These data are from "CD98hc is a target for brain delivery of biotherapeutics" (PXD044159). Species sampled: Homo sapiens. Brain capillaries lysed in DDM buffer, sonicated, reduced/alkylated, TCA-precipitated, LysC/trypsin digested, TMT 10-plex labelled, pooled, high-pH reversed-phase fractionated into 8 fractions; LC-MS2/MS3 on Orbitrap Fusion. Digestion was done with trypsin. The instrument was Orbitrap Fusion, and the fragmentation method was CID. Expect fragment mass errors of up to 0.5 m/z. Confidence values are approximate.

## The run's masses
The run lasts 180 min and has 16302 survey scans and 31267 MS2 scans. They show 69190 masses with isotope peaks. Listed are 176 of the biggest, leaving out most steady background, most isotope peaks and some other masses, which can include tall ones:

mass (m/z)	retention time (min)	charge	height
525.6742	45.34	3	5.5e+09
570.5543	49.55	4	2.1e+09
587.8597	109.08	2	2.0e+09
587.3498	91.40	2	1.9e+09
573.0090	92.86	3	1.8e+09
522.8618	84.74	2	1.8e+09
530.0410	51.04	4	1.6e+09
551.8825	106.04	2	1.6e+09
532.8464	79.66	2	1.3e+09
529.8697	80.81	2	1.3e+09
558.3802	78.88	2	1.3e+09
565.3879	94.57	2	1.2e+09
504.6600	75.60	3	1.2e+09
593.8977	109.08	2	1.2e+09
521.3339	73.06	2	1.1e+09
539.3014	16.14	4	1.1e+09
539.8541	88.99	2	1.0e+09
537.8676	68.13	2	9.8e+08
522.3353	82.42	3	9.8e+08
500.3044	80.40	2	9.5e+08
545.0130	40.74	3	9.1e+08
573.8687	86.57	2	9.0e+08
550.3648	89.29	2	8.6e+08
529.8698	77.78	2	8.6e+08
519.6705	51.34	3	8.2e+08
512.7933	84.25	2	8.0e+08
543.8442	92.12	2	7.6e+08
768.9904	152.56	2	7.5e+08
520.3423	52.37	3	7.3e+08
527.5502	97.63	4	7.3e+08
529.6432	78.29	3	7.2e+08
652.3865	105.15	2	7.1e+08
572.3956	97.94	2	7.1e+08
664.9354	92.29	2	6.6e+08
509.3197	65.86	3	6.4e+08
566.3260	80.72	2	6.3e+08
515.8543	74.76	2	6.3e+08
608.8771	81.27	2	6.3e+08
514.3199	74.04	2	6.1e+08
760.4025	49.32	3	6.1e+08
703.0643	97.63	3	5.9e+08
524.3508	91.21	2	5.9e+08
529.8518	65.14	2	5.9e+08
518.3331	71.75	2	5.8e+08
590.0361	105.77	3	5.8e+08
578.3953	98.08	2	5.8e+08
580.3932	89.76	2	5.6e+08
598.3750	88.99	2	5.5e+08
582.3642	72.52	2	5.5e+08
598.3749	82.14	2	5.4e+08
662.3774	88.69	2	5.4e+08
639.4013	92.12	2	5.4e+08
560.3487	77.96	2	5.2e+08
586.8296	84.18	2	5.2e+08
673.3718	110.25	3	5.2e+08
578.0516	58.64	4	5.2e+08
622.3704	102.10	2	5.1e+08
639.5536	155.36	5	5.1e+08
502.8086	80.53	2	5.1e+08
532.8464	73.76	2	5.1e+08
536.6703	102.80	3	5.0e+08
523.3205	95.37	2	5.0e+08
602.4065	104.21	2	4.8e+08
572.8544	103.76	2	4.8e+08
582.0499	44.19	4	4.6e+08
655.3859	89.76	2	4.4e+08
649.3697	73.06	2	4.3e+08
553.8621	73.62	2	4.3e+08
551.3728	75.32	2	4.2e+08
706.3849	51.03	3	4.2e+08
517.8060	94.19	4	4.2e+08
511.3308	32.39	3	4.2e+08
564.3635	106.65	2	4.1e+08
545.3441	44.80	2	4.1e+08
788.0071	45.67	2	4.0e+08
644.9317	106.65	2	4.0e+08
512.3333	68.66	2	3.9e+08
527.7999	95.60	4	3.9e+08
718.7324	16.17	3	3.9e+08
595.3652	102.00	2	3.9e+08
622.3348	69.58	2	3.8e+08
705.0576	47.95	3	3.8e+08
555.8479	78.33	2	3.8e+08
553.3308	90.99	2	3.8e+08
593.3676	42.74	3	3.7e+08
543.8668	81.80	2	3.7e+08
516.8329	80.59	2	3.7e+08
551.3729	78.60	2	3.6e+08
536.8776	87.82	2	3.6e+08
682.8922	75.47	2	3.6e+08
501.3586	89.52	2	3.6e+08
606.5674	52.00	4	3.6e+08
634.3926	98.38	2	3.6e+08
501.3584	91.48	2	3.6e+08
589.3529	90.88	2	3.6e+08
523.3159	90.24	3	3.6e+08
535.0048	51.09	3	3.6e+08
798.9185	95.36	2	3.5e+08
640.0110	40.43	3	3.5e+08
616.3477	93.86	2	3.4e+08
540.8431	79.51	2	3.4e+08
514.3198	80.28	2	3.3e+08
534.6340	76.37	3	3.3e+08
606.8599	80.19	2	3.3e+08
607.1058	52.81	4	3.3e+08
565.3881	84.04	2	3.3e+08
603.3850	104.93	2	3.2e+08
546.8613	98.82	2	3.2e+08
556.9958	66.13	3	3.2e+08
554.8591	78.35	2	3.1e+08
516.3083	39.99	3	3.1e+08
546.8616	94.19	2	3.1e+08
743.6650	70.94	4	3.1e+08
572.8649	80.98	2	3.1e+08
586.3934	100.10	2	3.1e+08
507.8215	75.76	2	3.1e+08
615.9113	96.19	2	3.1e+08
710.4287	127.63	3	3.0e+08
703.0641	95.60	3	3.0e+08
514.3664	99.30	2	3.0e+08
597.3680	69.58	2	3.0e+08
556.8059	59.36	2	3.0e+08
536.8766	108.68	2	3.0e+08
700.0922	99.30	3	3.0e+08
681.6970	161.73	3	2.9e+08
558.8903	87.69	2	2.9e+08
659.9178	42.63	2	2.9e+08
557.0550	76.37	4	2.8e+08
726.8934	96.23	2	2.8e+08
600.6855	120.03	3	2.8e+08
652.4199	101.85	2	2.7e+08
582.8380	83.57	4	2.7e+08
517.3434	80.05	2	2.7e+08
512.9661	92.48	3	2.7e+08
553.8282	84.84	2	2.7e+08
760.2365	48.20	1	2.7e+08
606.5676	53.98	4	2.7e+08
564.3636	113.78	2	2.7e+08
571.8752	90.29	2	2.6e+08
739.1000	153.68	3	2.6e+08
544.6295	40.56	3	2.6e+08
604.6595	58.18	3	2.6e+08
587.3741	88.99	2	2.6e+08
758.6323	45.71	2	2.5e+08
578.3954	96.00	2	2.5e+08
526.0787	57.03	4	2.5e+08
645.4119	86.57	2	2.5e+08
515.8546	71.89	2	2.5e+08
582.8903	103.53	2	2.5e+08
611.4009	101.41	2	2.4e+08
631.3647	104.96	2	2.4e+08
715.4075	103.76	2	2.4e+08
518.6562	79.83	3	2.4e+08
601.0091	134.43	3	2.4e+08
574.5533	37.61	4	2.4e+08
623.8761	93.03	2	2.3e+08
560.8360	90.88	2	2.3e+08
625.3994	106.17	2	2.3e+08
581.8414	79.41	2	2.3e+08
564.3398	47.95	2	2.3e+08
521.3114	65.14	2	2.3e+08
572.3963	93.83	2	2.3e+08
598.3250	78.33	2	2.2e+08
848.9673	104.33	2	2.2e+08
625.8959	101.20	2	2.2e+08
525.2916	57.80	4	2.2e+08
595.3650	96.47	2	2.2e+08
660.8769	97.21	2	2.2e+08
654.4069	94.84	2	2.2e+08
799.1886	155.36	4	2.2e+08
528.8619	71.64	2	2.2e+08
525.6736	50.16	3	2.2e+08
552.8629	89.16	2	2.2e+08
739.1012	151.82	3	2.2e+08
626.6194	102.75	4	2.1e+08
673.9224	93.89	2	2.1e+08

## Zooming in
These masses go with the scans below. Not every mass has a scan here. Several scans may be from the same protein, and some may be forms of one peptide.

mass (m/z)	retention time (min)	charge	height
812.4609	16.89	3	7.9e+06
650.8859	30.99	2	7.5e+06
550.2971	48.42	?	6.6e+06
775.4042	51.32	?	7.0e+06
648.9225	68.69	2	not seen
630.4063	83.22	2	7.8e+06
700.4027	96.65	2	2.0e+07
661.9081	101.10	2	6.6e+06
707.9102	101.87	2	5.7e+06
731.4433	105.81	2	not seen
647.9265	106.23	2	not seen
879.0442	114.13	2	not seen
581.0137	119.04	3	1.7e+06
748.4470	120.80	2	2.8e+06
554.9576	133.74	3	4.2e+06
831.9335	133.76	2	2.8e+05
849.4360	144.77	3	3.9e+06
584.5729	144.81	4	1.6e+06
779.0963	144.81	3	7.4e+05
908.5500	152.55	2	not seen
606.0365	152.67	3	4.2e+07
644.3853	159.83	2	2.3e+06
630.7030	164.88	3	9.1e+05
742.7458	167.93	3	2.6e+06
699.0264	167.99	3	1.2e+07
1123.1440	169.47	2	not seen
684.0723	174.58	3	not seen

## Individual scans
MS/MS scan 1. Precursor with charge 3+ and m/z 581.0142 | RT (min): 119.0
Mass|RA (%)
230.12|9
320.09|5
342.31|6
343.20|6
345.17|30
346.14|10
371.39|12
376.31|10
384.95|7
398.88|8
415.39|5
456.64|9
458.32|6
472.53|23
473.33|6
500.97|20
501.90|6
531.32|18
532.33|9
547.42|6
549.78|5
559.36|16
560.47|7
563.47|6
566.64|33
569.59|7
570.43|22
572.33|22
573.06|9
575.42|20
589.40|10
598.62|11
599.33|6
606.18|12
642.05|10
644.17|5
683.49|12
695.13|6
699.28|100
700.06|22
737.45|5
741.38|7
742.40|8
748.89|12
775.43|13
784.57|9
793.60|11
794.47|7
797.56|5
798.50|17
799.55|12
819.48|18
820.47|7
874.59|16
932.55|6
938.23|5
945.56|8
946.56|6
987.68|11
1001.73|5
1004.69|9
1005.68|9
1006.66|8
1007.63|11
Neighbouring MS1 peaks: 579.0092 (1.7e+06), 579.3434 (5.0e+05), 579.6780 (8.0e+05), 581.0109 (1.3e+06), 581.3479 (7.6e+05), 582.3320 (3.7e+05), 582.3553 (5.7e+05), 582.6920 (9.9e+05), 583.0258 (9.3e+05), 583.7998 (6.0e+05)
Assignments: 699.28 (b11²⁺) | 345.17 (y3) | 472.53 (b6²⁺) | 575.42 (parent-H2O³⁺) | 500.97 (b7²⁺) | 531.32 (y5) | 798.50 (y8) | 371.39 (y7²⁺) | 683.49 (b4) | 748.89 (b12²⁺) | 606.18 (b9²⁺) | 398.88 (b5²⁺) | 945.56 (y9) | 741.38 (y7) | 342.31 (b4²⁺) | 946.56 (y9 13C)
Sequence: [TMT6plex]-RPVTIFGPIADVAR
Confidence in the match: 0.99
From: Tight junction protein 1 (TJP1, Q07157)

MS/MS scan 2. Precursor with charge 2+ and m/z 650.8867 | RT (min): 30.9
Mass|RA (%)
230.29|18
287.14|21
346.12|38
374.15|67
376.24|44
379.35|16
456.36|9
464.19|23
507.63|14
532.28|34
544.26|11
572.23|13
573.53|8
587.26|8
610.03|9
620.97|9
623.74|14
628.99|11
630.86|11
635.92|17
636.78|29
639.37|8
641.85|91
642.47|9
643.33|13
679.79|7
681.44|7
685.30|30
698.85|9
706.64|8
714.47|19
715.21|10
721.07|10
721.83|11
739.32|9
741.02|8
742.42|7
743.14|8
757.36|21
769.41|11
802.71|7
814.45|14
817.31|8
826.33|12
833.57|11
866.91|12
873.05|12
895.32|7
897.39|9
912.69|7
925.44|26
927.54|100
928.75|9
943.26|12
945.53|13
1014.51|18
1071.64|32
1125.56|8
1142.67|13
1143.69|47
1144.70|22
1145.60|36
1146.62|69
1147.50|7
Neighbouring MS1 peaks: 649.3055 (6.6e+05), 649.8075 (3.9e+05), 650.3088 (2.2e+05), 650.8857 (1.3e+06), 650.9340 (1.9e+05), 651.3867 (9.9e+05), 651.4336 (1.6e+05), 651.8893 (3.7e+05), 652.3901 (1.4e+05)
Assignments: none
Sequence: unassigned

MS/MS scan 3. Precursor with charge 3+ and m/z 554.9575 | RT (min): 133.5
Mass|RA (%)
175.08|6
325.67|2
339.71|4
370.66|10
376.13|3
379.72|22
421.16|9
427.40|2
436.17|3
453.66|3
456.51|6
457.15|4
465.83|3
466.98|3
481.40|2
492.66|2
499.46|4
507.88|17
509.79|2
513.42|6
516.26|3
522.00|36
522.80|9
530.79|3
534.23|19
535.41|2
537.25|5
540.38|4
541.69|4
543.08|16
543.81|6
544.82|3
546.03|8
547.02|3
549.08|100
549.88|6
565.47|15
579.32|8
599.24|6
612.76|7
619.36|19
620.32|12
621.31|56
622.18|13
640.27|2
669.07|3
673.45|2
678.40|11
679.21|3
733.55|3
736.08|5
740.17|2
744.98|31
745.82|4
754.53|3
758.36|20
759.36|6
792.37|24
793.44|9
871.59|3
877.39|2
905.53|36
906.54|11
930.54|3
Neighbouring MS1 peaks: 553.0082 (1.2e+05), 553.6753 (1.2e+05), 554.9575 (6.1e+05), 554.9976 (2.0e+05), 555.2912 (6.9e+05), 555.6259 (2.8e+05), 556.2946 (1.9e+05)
Assignments: 549.08 (parent-H2O³⁺) | 621.31 (y5) | 522.00 (b6²⁺) | 905.53 (b5) | 744.98 (b10²⁺) | 792.37 (b4) | 379.72 (y6²⁺) | 758.36 (y6) | 534.23 (y4) | 543.08 (y9²⁺) | 565.47 (b7²⁺) | 622.18 (y5 13C) | 906.54 (b5 13C) | 678.40 (b3) | 370.66 (y6-H2O²⁺) | 421.16 (y3) | 793.44 (b4 13C) | 579.32 (b2) | 759.36 (y6 13C) | 175.08 (y1) | 679.21 (b3 13C) | 516.26 (y4-H2O) | 871.59 (y7) | 535.41 (y4 13C)
Sequence: [TMT6plex]-WYVNLHSLMDR
Confidence in the match: 0.99
From: Endonuclease domain-containing 1 protein (ENDOD1, O94919)

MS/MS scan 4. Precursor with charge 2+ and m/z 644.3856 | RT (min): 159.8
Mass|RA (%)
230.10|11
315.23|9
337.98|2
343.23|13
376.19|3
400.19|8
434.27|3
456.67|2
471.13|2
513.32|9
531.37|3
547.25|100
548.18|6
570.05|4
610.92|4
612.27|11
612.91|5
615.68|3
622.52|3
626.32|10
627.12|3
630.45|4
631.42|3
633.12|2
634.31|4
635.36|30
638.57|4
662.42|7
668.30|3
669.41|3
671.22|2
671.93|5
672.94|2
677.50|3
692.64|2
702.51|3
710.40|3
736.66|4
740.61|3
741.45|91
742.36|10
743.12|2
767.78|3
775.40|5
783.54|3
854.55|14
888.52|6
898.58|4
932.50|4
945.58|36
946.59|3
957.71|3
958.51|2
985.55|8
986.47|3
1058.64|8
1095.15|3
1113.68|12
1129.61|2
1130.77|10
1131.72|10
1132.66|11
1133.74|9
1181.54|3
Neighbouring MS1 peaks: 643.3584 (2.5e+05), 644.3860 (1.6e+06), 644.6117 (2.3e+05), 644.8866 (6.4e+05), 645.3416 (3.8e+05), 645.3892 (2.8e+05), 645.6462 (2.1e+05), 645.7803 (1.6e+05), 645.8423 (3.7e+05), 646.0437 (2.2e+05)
Assignments: 547.25 (y4) | 741.45 (b5) | 945.58 (y8) | 635.36 (parent-H2O²⁺) | 854.55 (b6) | 343.23 (b1) | 1113.68 (b8) | 742.36 (b5 13C) | 626.32 (b4) | 315.23 (a1) | 513.32 (b3) | 985.55 (b7) | 400.19 (b2) | 662.42 (y5) | 888.52 (y7) | 548.18 (y4 13C) | 775.40 (y6) | 627.12 (b4 13C) | 986.47 (b7 13C) | 946.59 (y8 13C) | 434.27 (y3)
Sequence: [TMT6plex]-IGLLDLMQR
Confidence in the match: 0.99
From: Microtubule-actin cross-linking factor 1, isoforms 1/2/3/4/5 (MACF1, Q9UPN3)

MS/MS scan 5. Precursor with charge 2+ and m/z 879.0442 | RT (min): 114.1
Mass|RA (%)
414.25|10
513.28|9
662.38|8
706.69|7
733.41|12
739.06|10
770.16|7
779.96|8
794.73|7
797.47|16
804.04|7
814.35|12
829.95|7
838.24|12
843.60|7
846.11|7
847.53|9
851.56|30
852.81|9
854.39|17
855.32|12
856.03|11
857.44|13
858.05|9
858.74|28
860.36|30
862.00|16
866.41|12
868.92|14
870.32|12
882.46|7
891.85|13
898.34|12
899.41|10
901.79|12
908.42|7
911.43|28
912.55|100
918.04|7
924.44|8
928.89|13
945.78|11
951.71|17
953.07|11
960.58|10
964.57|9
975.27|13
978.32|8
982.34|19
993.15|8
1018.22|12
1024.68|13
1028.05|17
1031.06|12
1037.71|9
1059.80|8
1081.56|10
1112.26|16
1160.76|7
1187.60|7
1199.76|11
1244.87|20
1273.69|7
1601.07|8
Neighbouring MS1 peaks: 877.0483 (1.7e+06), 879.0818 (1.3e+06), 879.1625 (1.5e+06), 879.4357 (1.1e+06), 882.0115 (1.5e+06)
Assignments: 911.43 (b9) | 1244.87 (y13) | 854.39 (b8) | 797.47 (b7) | 1024.68 (b10) | 870.32 (parent-H2O²⁺) | 733.41 (y6) | 855.32 (b8 13C) | 960.58 (y9) | 414.25 (b2) | 513.28 (b3) | 662.38 (y5) | 1059.80 (y10) | 1187.60 (y12)
Sequence: [TMT6plex]-ALVGGAVGGLAGAASK[TMT6plex]
Confidence in the match: 0.90
From: Intermembrane lipid transfer protein VPS13A (VPS13A, Q96RL7)

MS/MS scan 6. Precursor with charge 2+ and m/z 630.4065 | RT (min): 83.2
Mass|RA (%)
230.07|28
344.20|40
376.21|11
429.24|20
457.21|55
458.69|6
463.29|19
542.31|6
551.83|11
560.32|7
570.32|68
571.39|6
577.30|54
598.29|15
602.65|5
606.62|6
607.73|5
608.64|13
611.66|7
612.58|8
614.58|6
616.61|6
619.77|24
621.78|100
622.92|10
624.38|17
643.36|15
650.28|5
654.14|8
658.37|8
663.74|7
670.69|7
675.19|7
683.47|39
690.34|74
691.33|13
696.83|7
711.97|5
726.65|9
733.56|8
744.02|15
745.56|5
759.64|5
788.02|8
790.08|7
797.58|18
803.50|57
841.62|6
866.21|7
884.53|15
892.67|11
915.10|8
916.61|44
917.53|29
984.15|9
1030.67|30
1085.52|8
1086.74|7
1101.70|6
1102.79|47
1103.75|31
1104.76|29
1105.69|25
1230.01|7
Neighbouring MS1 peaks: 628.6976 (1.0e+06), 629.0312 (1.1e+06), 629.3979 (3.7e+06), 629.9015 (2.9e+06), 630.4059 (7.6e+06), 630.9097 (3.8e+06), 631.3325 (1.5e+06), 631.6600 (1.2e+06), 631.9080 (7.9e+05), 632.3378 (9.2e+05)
Assignments: 621.78 (parent-H2O²⁺) | 690.34 (y4) | 570.32 (b3) | 803.50 (y5) | 457.21 (b2) | 577.30 (y3) | 916.61 (y6) | 344.20 (b1) | 683.47 (b4) | 917.53 (y6 13C) | 429.24 (a2) | 463.29 (y2) | 797.58 (b5) | 884.53 (b6) | 691.33 (y4 13C) | 376.21 (y1) | 560.32 (y3-NH3) | 571.39 (b3 13C) | 458.69 (y6²⁺) | 542.31 (a3)
Sequence: [TMT6plex]-NLILNSK[TMT6plex]
Confidence in the match: 0.99
From: Microtubule-actin cross-linking factor 1, isoforms 1/2/3/4/5 (MACF1, Q9UPN3)

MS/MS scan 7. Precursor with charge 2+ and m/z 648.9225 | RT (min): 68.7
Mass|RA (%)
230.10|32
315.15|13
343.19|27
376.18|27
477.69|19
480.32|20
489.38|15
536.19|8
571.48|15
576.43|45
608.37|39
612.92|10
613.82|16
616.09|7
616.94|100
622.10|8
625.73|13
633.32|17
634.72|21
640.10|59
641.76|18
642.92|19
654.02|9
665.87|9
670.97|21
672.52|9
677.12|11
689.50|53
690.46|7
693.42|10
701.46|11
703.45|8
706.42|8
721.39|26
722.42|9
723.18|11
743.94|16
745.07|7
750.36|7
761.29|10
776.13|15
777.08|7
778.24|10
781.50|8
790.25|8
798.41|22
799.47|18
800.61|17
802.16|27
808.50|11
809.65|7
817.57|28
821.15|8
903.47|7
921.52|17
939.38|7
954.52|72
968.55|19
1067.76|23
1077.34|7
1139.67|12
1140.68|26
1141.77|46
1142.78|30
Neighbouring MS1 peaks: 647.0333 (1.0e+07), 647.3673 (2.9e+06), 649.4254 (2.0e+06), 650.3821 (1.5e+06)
Assignments: 954.52 (y6) | 640.10 (parent-H2O²⁺) | 689.50 (y4) | 576.43 (y3) | 608.37 (b3) | 817.57 (y5) | 376.18 (y1) | 343.19 (b1) | 721.39 (b4) | 480.32 (b2) | 921.52 (b6) | 489.38 (y2) | 808.50 (b5) | 693.42 (a4) | 722.42 (b4 13C) | 703.45 (b4-H2O) | 903.47 (b6-H2O) | 690.46 (y4 13C) | 809.65 (b5 13C)
Sequence: [TMT6plex]-LHQLSLK[TMT6plex]
Confidence in the match: 0.90
Could also be: [TMT6plex]-IHQLSIK[TMT6plex] (0.10)
From: EMILIN-1 (EMILIN1, Q9Y6C2) (or a close relative)

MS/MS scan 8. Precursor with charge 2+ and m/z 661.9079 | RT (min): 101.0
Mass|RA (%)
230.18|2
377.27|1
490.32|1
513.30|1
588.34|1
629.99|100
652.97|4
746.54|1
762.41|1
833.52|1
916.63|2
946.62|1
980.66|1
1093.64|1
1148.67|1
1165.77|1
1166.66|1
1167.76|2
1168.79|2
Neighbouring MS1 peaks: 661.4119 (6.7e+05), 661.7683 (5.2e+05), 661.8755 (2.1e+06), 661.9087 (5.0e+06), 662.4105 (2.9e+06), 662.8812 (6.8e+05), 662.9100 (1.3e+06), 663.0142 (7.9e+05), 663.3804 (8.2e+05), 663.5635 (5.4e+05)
Assignments: 652.97 (parent-H2O²⁺)
Sequence: [TMT6plex]-IGLM[Oxidation]SLSK[TMT6plex]
Confidence in the match: 0.65
Could also be: [TMT6plex]-M[Oxidation]LSSILGK[TMT6plex] (0.10); something unlisted (0.25)
From: Utrophin (UTRN, P46939), if the peptide is right

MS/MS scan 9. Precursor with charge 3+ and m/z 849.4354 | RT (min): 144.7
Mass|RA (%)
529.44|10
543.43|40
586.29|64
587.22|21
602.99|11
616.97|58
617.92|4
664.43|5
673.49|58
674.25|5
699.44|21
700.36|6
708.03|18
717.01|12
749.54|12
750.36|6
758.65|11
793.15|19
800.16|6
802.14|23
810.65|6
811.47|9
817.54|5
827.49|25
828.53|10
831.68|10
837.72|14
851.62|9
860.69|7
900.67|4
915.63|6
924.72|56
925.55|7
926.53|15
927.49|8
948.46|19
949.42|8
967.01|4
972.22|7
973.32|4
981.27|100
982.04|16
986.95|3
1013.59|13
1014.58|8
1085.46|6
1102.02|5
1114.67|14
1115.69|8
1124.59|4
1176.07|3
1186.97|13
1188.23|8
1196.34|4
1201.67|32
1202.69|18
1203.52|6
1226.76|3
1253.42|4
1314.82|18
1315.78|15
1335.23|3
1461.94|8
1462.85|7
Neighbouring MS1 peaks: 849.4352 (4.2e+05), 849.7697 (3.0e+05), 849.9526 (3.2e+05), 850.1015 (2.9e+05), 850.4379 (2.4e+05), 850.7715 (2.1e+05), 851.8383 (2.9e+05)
Assignments: 981.27 (b16²⁺) | 586.29 (y4) | 673.49 (b10²⁺) | 616.97 (b9²⁺) | 924.72 (b15²⁺) | 543.43 (b8²⁺) | 1201.67 (y10) | 827.49 (y6) | 802.14 (b13-H2O²⁺) | 699.44 (y5) | 587.22 (y4 13C) | 948.46 (b7) | 708.03 (b11-H2O²⁺) | 1202.69 (y10 13C) | 1314.82 (y11) | 926.53 (y7) | 1315.78 (y11 13C) | 1114.67 (y9) | 1013.59 (y8) | 1186.97 (b19²⁺) | 717.01 (b11²⁺) | 758.65 (b12-H2O²⁺) | 828.53 (y6 13C) | 851.62 (b14-H2O²⁺) | 1115.69 (y9 13C) | 949.42 (b7 13C) | 927.49 (y7 13C) | 1461.94 (y12) | 1014.58 (y8 13C) | 860.69 (b14²⁺) | 1462.85 (y12 13C) | 1085.46 (b8) | 800.16 (y13²⁺) | 915.63 (b15-H2O²⁺) | 700.36 (y5 13C) | 664.43 (b10-H2O²⁺)
Sequence: [TMT6plex]-DFGPSSQHFLSTSVQLPWQR
Confidence in the match: 0.99
From: Utrophin (UTRN, P46939)

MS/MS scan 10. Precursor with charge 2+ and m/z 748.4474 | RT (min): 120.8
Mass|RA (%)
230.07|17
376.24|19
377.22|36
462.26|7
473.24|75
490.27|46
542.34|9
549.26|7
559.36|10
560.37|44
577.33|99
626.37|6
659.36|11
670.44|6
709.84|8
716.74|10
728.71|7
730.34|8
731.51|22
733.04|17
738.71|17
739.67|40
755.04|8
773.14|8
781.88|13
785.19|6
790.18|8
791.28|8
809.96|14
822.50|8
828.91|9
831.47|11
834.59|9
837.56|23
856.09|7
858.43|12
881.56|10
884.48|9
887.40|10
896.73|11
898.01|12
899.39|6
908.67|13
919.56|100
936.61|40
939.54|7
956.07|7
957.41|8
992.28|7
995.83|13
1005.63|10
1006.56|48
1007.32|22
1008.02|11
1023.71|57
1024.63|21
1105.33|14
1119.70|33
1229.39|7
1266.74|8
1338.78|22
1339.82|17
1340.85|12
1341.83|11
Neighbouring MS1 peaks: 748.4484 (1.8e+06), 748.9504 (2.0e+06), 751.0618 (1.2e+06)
Assignments: 919.56 (y6) | 577.33 (b3) | 473.24 (y2) | 1023.71 (b7) | 1006.56 (y7) | 490.27 (b2) | 560.37 (y3) | 739.67 (parent-H2O²⁺) | 936.61 (b6) | 377.22 (b1) | 1119.70 (y8) | 837.56 (b5) | 1024.63 (b7 13C) | 376.24 (y1) | 659.36 (y4) | 559.36 (b3-H2O) | 1005.63 (b7-H2O) | 542.34 (y3-H2O) | 822.50 (y5) | 549.26 (a3) | 462.26 (a2)
Sequence: [TMT6plex]-FLSPYVSPK[TMT6plex]
Confidence in the match: 0.99
From: Transferrin receptor protein 1 (TFRC, P02786)

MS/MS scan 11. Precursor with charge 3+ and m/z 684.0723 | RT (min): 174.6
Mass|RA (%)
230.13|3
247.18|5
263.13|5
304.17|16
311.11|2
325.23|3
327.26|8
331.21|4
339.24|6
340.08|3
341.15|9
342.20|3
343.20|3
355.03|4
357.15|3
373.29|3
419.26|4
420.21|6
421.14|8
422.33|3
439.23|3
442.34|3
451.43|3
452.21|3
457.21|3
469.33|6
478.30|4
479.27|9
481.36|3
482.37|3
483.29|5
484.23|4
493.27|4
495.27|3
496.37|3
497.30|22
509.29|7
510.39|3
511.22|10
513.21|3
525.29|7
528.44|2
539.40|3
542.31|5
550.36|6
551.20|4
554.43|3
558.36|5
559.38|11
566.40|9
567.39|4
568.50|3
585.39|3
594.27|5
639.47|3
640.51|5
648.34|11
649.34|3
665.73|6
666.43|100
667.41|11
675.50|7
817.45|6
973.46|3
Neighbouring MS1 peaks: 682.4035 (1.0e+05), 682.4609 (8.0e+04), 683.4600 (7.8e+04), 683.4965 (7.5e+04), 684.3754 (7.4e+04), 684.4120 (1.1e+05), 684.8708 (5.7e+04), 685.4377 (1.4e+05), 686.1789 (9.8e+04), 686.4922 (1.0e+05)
Assignments: none
Sequence: no confident match

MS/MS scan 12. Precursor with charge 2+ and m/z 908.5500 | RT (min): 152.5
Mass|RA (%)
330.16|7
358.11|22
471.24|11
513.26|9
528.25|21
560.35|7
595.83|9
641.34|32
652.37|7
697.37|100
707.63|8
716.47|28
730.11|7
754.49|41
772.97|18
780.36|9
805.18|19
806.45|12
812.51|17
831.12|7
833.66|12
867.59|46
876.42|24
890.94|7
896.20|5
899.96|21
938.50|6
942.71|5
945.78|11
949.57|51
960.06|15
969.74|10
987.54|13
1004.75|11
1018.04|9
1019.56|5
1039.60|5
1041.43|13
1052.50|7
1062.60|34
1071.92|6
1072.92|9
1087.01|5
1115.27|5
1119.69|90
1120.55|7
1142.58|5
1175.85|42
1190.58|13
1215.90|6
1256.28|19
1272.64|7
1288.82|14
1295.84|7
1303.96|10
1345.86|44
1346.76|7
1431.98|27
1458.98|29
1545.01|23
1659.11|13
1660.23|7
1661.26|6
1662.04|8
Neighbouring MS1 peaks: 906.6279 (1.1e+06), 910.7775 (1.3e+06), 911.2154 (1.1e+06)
Assignments: 697.37 (y6) | 1119.69 (b8) | 949.57 (y8) | 867.59 (b6) | 1345.86 (y12) | 1175.85 (y10) | 754.49 (b5) | 1062.60 (y9) | 641.34 (b4) | 1458.98 (y13) | 716.47 (b11²⁺) | 1431.98 (b11) | 1545.01 (b12) | 528.25 (b3) | 772.97 (b12²⁺) | 812.51 (y7) | 1288.82 (y11) | 471.24 (b2) | 1004.75 (b7) | 1303.96 (b10) | 513.26 (y4) | 595.83 (b9²⁺) | 730.11 (y13²⁺) | 330.16 (a1) | 1120.55 (b8 13C) | 1346.76 (y12 13C) | 560.35 (b8²⁺)
Sequence: [TMT6plex]-QLGLLLHDAIQIPR
Confidence in the match: 0.99
From: Utrophin (UTRN, P46939)

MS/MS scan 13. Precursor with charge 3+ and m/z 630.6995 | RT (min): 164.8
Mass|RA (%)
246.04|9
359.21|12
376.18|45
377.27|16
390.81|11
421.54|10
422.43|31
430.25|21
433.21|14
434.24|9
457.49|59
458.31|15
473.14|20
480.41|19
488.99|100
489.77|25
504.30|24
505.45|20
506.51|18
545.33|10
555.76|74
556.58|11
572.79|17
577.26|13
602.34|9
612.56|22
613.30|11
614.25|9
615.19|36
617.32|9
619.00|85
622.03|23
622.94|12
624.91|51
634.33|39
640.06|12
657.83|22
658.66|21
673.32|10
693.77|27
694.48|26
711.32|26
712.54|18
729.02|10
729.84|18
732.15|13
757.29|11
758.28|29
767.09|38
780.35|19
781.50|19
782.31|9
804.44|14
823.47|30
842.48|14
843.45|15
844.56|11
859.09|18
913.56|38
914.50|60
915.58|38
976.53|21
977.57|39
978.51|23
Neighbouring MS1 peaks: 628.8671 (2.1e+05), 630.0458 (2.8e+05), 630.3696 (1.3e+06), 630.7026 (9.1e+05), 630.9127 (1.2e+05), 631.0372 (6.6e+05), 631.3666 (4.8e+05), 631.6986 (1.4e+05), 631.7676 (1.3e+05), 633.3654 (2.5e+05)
Assignments: 488.99 (y6²⁺) | 555.76 (b9²⁺) | 457.49 (b7²⁺) | 624.91 (parent-H2O³⁺) | 376.18 (y1) | 977.57 (y6) | 634.33 (y3) | 913.56 (b7) | 978.51 (y6 13C) | 430.25 (b2) | 781.50 (y4) | 377.27 (y1 13C) | 842.48 (b6) | 359.21 (y1-NH3) | 782.31 (y4 13C)
Sequence: [TMT6plex]-SIPLAMAPVFEQ[Deamidated]K[TMT6plex]
Confidence in the match: 0.65
Could also be: [TMT6plex]-SIPLAMAPVFEQK[TMT6plex] isolated at M+1 (0.15); something unlisted (0.20)
From: Coatomer subunit gamma-2 (COPG2, Q9UBF2)

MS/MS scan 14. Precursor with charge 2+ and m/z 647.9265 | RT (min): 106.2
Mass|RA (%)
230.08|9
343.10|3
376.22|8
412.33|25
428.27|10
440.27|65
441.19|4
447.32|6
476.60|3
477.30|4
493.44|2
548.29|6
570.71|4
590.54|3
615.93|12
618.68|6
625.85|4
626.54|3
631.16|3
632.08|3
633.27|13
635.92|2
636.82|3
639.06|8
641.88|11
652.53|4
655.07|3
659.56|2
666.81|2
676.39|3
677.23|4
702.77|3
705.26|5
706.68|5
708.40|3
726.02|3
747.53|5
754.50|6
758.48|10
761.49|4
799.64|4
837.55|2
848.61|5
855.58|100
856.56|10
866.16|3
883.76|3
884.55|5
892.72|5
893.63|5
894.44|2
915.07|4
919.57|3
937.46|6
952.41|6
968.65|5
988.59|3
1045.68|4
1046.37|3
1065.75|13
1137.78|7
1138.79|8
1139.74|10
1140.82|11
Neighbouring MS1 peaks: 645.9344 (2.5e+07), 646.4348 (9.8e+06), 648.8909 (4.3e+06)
Assignments: 855.58 (y6) | 440.27 (b2) | 412.33 (a2) | 758.48 (y5) | 856.56 (y6 13C) | 428.27 (y6²⁺) | 639.06 (parent-H2O²⁺) | 376.22 (y1) | 548.29 (y3) | 447.32 (y2) | 848.61 (b6) | 968.65 (y7) | 747.53 (b5) | 441.19 (b2 13C) | 919.57 (b7) | 837.55 (y6-H2O)
Sequence: [TMT6plex]-PLPPLTAK[TMT6plex]
Confidence in the match: 0.99
From: Inner nuclear membrane protein Man1 (LEMD3, Q9Y2U8)

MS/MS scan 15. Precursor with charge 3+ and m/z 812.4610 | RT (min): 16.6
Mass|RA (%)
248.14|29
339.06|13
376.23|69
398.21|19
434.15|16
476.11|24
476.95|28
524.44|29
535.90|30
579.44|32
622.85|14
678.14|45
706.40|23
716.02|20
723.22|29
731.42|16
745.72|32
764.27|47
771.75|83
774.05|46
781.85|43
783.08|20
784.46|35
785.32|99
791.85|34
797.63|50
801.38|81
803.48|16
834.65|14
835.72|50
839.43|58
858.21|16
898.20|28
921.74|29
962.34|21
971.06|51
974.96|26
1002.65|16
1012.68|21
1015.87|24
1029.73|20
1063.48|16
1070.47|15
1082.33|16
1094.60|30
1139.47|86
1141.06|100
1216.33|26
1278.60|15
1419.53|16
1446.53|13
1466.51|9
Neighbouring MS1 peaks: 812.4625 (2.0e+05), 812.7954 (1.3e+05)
Assignments: none
Sequence: no confident match

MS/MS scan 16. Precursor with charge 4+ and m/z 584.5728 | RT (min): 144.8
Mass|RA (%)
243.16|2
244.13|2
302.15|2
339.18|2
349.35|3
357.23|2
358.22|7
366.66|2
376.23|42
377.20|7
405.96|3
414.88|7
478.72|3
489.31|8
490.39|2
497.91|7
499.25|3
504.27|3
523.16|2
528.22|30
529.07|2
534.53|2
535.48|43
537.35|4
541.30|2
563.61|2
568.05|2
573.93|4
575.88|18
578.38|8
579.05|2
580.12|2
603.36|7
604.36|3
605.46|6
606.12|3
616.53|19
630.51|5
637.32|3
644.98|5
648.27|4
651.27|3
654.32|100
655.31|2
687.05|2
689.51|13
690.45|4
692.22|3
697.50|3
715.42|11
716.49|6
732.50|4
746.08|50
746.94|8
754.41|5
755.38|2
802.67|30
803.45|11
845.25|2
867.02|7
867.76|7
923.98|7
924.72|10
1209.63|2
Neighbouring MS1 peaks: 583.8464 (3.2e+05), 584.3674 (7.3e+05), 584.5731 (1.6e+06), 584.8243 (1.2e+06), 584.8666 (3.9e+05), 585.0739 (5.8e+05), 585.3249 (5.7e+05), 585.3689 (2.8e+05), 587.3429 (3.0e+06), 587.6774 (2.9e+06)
Assignments: 654.32 (b12²⁺ or b18³⁺) | 746.08 (b14²⁺) | 535.48 (b15³⁺) | 376.23 (y1) | 802.67 (b15²⁺ or y13-H2O²⁺) | 616.53 (b17³⁺) | 689.51 (b13²⁺) | 715.42 (y4-NH3) | 489.31 (y2) | 578.38 (b16³⁺) | 923.98 (b17²⁺) | 603.36 (y3) | 867.02 (b16²⁺) | 377.20 (y1 13C) | 716.49 (y4-NH3 13C) | 605.46 (b11²⁺) | 732.50 (y4) | 604.36 (y3 13C) | 490.39 (y2 13C) | 1209.63 (b11)
Sequence: HVFWGSGSHTLPALLENLK[TMT6plex]
Confidence in the match: 0.99
From: Transferrin receptor protein 1 (TFRC, P02786)

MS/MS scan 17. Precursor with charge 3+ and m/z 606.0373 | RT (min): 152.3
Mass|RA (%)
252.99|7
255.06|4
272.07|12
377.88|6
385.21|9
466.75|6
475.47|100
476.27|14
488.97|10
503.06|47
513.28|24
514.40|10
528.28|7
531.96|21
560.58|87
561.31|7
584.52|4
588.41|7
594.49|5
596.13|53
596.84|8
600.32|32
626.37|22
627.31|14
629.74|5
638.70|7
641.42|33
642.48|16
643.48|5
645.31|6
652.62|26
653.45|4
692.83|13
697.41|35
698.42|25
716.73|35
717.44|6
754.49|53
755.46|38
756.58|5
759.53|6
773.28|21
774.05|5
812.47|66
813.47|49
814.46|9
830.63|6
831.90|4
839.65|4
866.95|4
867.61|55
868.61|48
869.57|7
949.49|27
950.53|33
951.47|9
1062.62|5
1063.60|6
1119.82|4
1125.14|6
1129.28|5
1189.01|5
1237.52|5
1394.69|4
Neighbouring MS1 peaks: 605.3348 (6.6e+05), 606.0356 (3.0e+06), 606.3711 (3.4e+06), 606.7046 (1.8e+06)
Same neutral mass as scan 12, in a different charge state and at about the same time. Recurring here: scan 12's b9²⁺, b11²⁺, b12²⁺, y4, y6, y7, y8 and y9.
Assignments: 475.47 (y8²⁺) | 560.58 (b8²⁺) | 812.47 (y7) | 867.61 (b6) | 596.13 (b9²⁺) | 754.49 (b5) | 503.06 (b7²⁺) | 697.41 (y6) | 716.73 (b11²⁺) | 641.42 (b4) | 600.32 (parent-H2O³⁺) | 949.49 (y8) | 652.62 (b10²⁺) | 513.28 (y4) | 626.37 (y5) | 773.28 (b12²⁺) | 531.96 (y9²⁺) | 642.48 (b4 13C) | 272.07 (y2) | 514.40 (y4 13C) | 385.21 (y3) | 528.28 (b3) | 588.41 (y10²⁺) | 1062.62 (y9) | 255.06 (y2-NH3)
Sequence: [TMT6plex]-QLGLLLHDAIQIPR
Confidence in the match: 0.99
From: Utrophin (UTRN, P46939)

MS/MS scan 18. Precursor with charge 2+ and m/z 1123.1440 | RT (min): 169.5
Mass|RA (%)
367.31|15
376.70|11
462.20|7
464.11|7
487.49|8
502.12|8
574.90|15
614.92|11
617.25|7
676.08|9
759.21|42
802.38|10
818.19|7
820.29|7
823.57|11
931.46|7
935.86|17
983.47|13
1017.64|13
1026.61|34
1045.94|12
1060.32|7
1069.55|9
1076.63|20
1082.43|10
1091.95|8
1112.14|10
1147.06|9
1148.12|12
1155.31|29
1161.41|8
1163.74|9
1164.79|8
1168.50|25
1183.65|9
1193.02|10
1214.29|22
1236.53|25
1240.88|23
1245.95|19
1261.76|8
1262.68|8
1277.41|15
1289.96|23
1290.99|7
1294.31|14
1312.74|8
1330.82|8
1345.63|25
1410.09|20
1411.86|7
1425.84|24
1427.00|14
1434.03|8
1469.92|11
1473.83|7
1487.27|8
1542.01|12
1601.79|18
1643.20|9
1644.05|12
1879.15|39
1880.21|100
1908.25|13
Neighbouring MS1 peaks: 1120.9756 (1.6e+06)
Assignments: 1879.15 (y14) | 1425.84 (y10 or b10-H2O) | 367.31 (b1) | 983.47 (b6) | 1082.43 (b7) | 802.38 (y5 or b5-H2O) | 1163.74 (y8) | 1262.68 (y9) | 1312.74 (b9-H2O) | 1164.79 (y8 13C) | 1330.82 (b9) | 820.29 (b5) | 464.11 (b2)
Sequence: [TMT6plex]-HPQLDYVFTLAQNLK[TMT6plex]
Confidence in the match: 0.99
From: Utrophin (UTRN, P46939)

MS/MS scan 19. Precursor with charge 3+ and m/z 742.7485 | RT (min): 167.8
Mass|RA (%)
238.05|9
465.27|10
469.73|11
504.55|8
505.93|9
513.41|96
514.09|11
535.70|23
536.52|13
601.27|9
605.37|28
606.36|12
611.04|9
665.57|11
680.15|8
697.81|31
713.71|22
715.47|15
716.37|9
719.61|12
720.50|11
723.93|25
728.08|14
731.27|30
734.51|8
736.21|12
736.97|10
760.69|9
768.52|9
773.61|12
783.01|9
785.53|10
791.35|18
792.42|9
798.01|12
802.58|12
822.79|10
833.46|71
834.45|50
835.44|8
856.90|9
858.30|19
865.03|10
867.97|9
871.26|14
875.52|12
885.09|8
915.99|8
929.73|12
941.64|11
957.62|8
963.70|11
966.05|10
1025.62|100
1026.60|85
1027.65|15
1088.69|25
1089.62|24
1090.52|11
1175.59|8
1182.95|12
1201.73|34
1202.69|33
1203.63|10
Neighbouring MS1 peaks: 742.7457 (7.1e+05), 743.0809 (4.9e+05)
Assignments: 1025.62 (y8) | 513.41 (y8²⁺) | 833.46 (b5) | 1201.73 (b9) | 697.81 (y12²⁺) | 605.37 (b3) | 1088.69 (b8) | 791.35 (y6) | 606.36 (b3 13C) | 792.42 (y6 13C) | 601.27 (b9²⁺) | 783.01 (b12²⁺)
Sequence: [TMT6plex]-LYVPMPTGIPHENIFIR
Confidence in the match: 0.99
From: Protein ABHD13 (ABHD13, Q7L211)

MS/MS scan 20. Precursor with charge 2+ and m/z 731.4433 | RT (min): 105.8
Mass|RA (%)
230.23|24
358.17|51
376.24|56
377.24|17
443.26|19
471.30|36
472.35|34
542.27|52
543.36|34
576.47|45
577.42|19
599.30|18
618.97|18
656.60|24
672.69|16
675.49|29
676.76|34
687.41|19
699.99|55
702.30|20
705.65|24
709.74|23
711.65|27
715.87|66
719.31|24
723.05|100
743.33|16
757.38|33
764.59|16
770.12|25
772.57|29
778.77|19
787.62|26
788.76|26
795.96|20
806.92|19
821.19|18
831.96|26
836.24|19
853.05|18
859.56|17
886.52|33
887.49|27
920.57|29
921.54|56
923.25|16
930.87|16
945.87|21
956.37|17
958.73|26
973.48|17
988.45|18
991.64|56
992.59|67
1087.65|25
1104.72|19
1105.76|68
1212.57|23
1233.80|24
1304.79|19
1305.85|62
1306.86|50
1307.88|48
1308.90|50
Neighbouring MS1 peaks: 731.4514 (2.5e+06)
Assignments: 376.24 (y1) | 991.64 (y8) | 542.27 (b3) | 358.17 (b1) | 576.47 (y3) | 471.30 (b2) | 886.52 (b7) | 920.57 (y7) | 675.49 (y4) | 1087.65 (y9-NH3) | 443.26 (a2) | 1104.72 (y9) | 577.42 (y3 13C) | 599.30 (b4) | 973.48 (b8) | 377.24 (y1 13C)
Sequence: [TMT6plex]-QLAGGMVSLK[TMT6plex]
Confidence in the match: 0.99
From: Microtubule-actin cross-linking factor 1, isoforms 1/2/3/4/5 (MACF1, Q9UPN3)

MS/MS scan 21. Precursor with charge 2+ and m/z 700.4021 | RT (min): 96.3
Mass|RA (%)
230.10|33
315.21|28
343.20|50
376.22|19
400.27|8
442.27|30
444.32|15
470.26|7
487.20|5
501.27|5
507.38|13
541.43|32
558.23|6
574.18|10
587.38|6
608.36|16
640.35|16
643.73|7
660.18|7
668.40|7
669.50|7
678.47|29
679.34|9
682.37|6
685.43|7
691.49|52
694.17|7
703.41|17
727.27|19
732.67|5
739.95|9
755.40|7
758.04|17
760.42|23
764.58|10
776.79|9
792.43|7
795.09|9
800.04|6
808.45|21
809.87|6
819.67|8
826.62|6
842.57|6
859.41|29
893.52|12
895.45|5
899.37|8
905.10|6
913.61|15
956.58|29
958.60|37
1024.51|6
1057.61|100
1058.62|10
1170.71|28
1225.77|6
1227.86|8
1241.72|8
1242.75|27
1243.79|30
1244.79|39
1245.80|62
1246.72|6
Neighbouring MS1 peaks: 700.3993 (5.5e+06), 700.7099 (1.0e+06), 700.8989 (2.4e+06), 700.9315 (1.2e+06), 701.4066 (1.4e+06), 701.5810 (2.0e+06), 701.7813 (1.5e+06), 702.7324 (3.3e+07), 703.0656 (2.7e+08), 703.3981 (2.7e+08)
Assignments: 1057.61 (y8) | 691.49 (parent-H2O²⁺) | 343.20 (b1) | 956.58 (y7) | 315.21 (a1) | 376.22 (y1) | 608.36 (y3) | 444.32 (b2) | 507.38 (y2) | 893.52 (b7) | 1058.62 (y8 13C) | 899.37 (y6) | 792.43 (b6) | 755.40 (y4) | 842.57 (y5) | 1024.51 (b8) | 558.23 (b4) | 501.27 (b3)
Sequence: [TMT6plex]-LTGGSFTMK[TMT6plex]
Confidence in the match: 0.99
From: PH-interacting protein (PHIP, Q8WWQ0)

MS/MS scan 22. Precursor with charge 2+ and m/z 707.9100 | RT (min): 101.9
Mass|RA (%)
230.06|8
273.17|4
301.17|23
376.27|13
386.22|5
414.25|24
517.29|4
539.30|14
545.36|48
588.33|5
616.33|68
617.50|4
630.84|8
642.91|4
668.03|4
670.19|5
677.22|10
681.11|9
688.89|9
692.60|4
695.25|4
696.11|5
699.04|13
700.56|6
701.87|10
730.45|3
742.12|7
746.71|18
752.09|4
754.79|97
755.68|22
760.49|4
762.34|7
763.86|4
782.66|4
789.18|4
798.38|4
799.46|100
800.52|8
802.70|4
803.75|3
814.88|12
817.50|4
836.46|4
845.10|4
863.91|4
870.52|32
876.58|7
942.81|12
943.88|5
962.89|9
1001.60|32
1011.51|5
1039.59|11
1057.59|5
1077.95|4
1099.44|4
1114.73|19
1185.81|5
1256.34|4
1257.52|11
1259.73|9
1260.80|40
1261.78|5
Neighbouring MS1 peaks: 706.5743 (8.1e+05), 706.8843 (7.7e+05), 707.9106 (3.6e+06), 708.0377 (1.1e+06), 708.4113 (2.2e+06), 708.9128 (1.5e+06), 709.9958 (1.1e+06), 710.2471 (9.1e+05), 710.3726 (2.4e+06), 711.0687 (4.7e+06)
Assignments: 799.46 (y4) | 616.33 (b4) | 545.36 (b3) | 870.52 (y5) | 1001.60 (y6) | 414.25 (b2) | 301.17 (b1) | 1114.73 (y7) | 539.30 (y2) | 376.27 (y1) | 699.04 (parent-H2O²⁺) | 1039.59 (b7) | 800.52 (y4 13C) | 876.58 (b6) | 386.22 (a2) | 588.33 (a4) | 1011.51 (a7) | 517.29 (a3) | 617.50 (b4 13C) | 273.17 (a1)
Sequence: [TMT6plex]-ALMAPYYK[TMT6plex]
Confidence in the match: 0.99
From: Matrix metalloproteinase-28 (MMP28, Q9H239)

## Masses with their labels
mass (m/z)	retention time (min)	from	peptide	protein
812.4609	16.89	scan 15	unassigned	-
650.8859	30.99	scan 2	unassigned	-
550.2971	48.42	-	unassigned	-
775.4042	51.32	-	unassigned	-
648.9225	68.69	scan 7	[TMT6plex]-LHQLSLK[TMT6plex]	EMILIN1 (or a close relative)
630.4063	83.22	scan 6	[TMT6plex]-NLILNSK[TMT6plex]	MACF1
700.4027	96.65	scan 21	[TMT6plex]-LTGGSFTMK[TMT6plex]	PHIP
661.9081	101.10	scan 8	[TMT6plex]-IGLM[Oxidation]SLSK[TMT6plex] (uncertain)	UTRN, if the peptide is right
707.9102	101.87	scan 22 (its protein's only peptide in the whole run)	[TMT6plex]-ALMAPYYK[TMT6plex]	MMP28 (rests on one peptide)
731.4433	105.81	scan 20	[TMT6plex]-QLAGGMVSLK[TMT6plex]	MACF1
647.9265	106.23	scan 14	[TMT6plex]-PLPPLTAK[TMT6plex]	LEMD3
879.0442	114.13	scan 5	[TMT6plex]-ALVGGAVGGLAGAASK[TMT6plex]	VPS13A
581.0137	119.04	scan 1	[TMT6plex]-RPVTIFGPIADVAR	TJP1
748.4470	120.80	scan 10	[TMT6plex]-FLSPYVSPK[TMT6plex]	TFRC
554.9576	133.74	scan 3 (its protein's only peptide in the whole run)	[TMT6plex]-WYVNLHSLMDR	ENDOD1 (rests on one peptide)
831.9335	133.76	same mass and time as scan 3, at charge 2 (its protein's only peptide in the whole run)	[TMT6plex]-WYVNLHSLMDR	ENDOD1 (rests on one peptide)
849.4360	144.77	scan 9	[TMT6plex]-DFGPSSQHFLSTSVQLPWQR	UTRN
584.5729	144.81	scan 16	HVFWGSGSHTLPALLENLK[TMT6plex]	TFRC
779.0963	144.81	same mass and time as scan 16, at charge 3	HVFWGSGSHTLPALLENLK[TMT6plex]	TFRC
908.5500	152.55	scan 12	[TMT6plex]-QLGLLLHDAIQIPR	UTRN
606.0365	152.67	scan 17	[TMT6plex]-QLGLLLHDAIQIPR	UTRN
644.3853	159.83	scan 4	[TMT6plex]-IGLLDLMQR	MACF1
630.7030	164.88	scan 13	[TMT6plex]-SIPLAMAPVFEQ[Deamidated]K[TMT6plex] (uncertain)	COPG2
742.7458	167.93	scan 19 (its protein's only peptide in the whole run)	[TMT6plex]-LYVPMPTGIPHENIFIR	ABHD13 (rests on one peptide)
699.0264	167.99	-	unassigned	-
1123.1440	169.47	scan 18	[TMT6plex]-HPQLDYVFTLAQNLK[TMT6plex]	UTRN
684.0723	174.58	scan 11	unassigned	-

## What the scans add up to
- Scans 4, 6 and 20: 3 peptides of Microtubule-actin cross-linking factor 1, isoforms 1/2/3/4/5 (MACF1, Q9UPN3). These scans cover residues 1713-1721, 1737-1746 and 3507-3513 of its 7388 residues.
- Scans 9, 12, 17 and 18: 3 peptides of Utrophin (UTRN, P46939). These scans cover residues 2280-2294, 2801-2820 and 2990-3003 of its 3433 residues. Scan 8 may belong here too.
- Scans 10 and 16: 2 peptides of Transferrin receptor protein 1 (TFRC, P02786). These scans cover residues 685-693 and 699-717 of its 760 residues.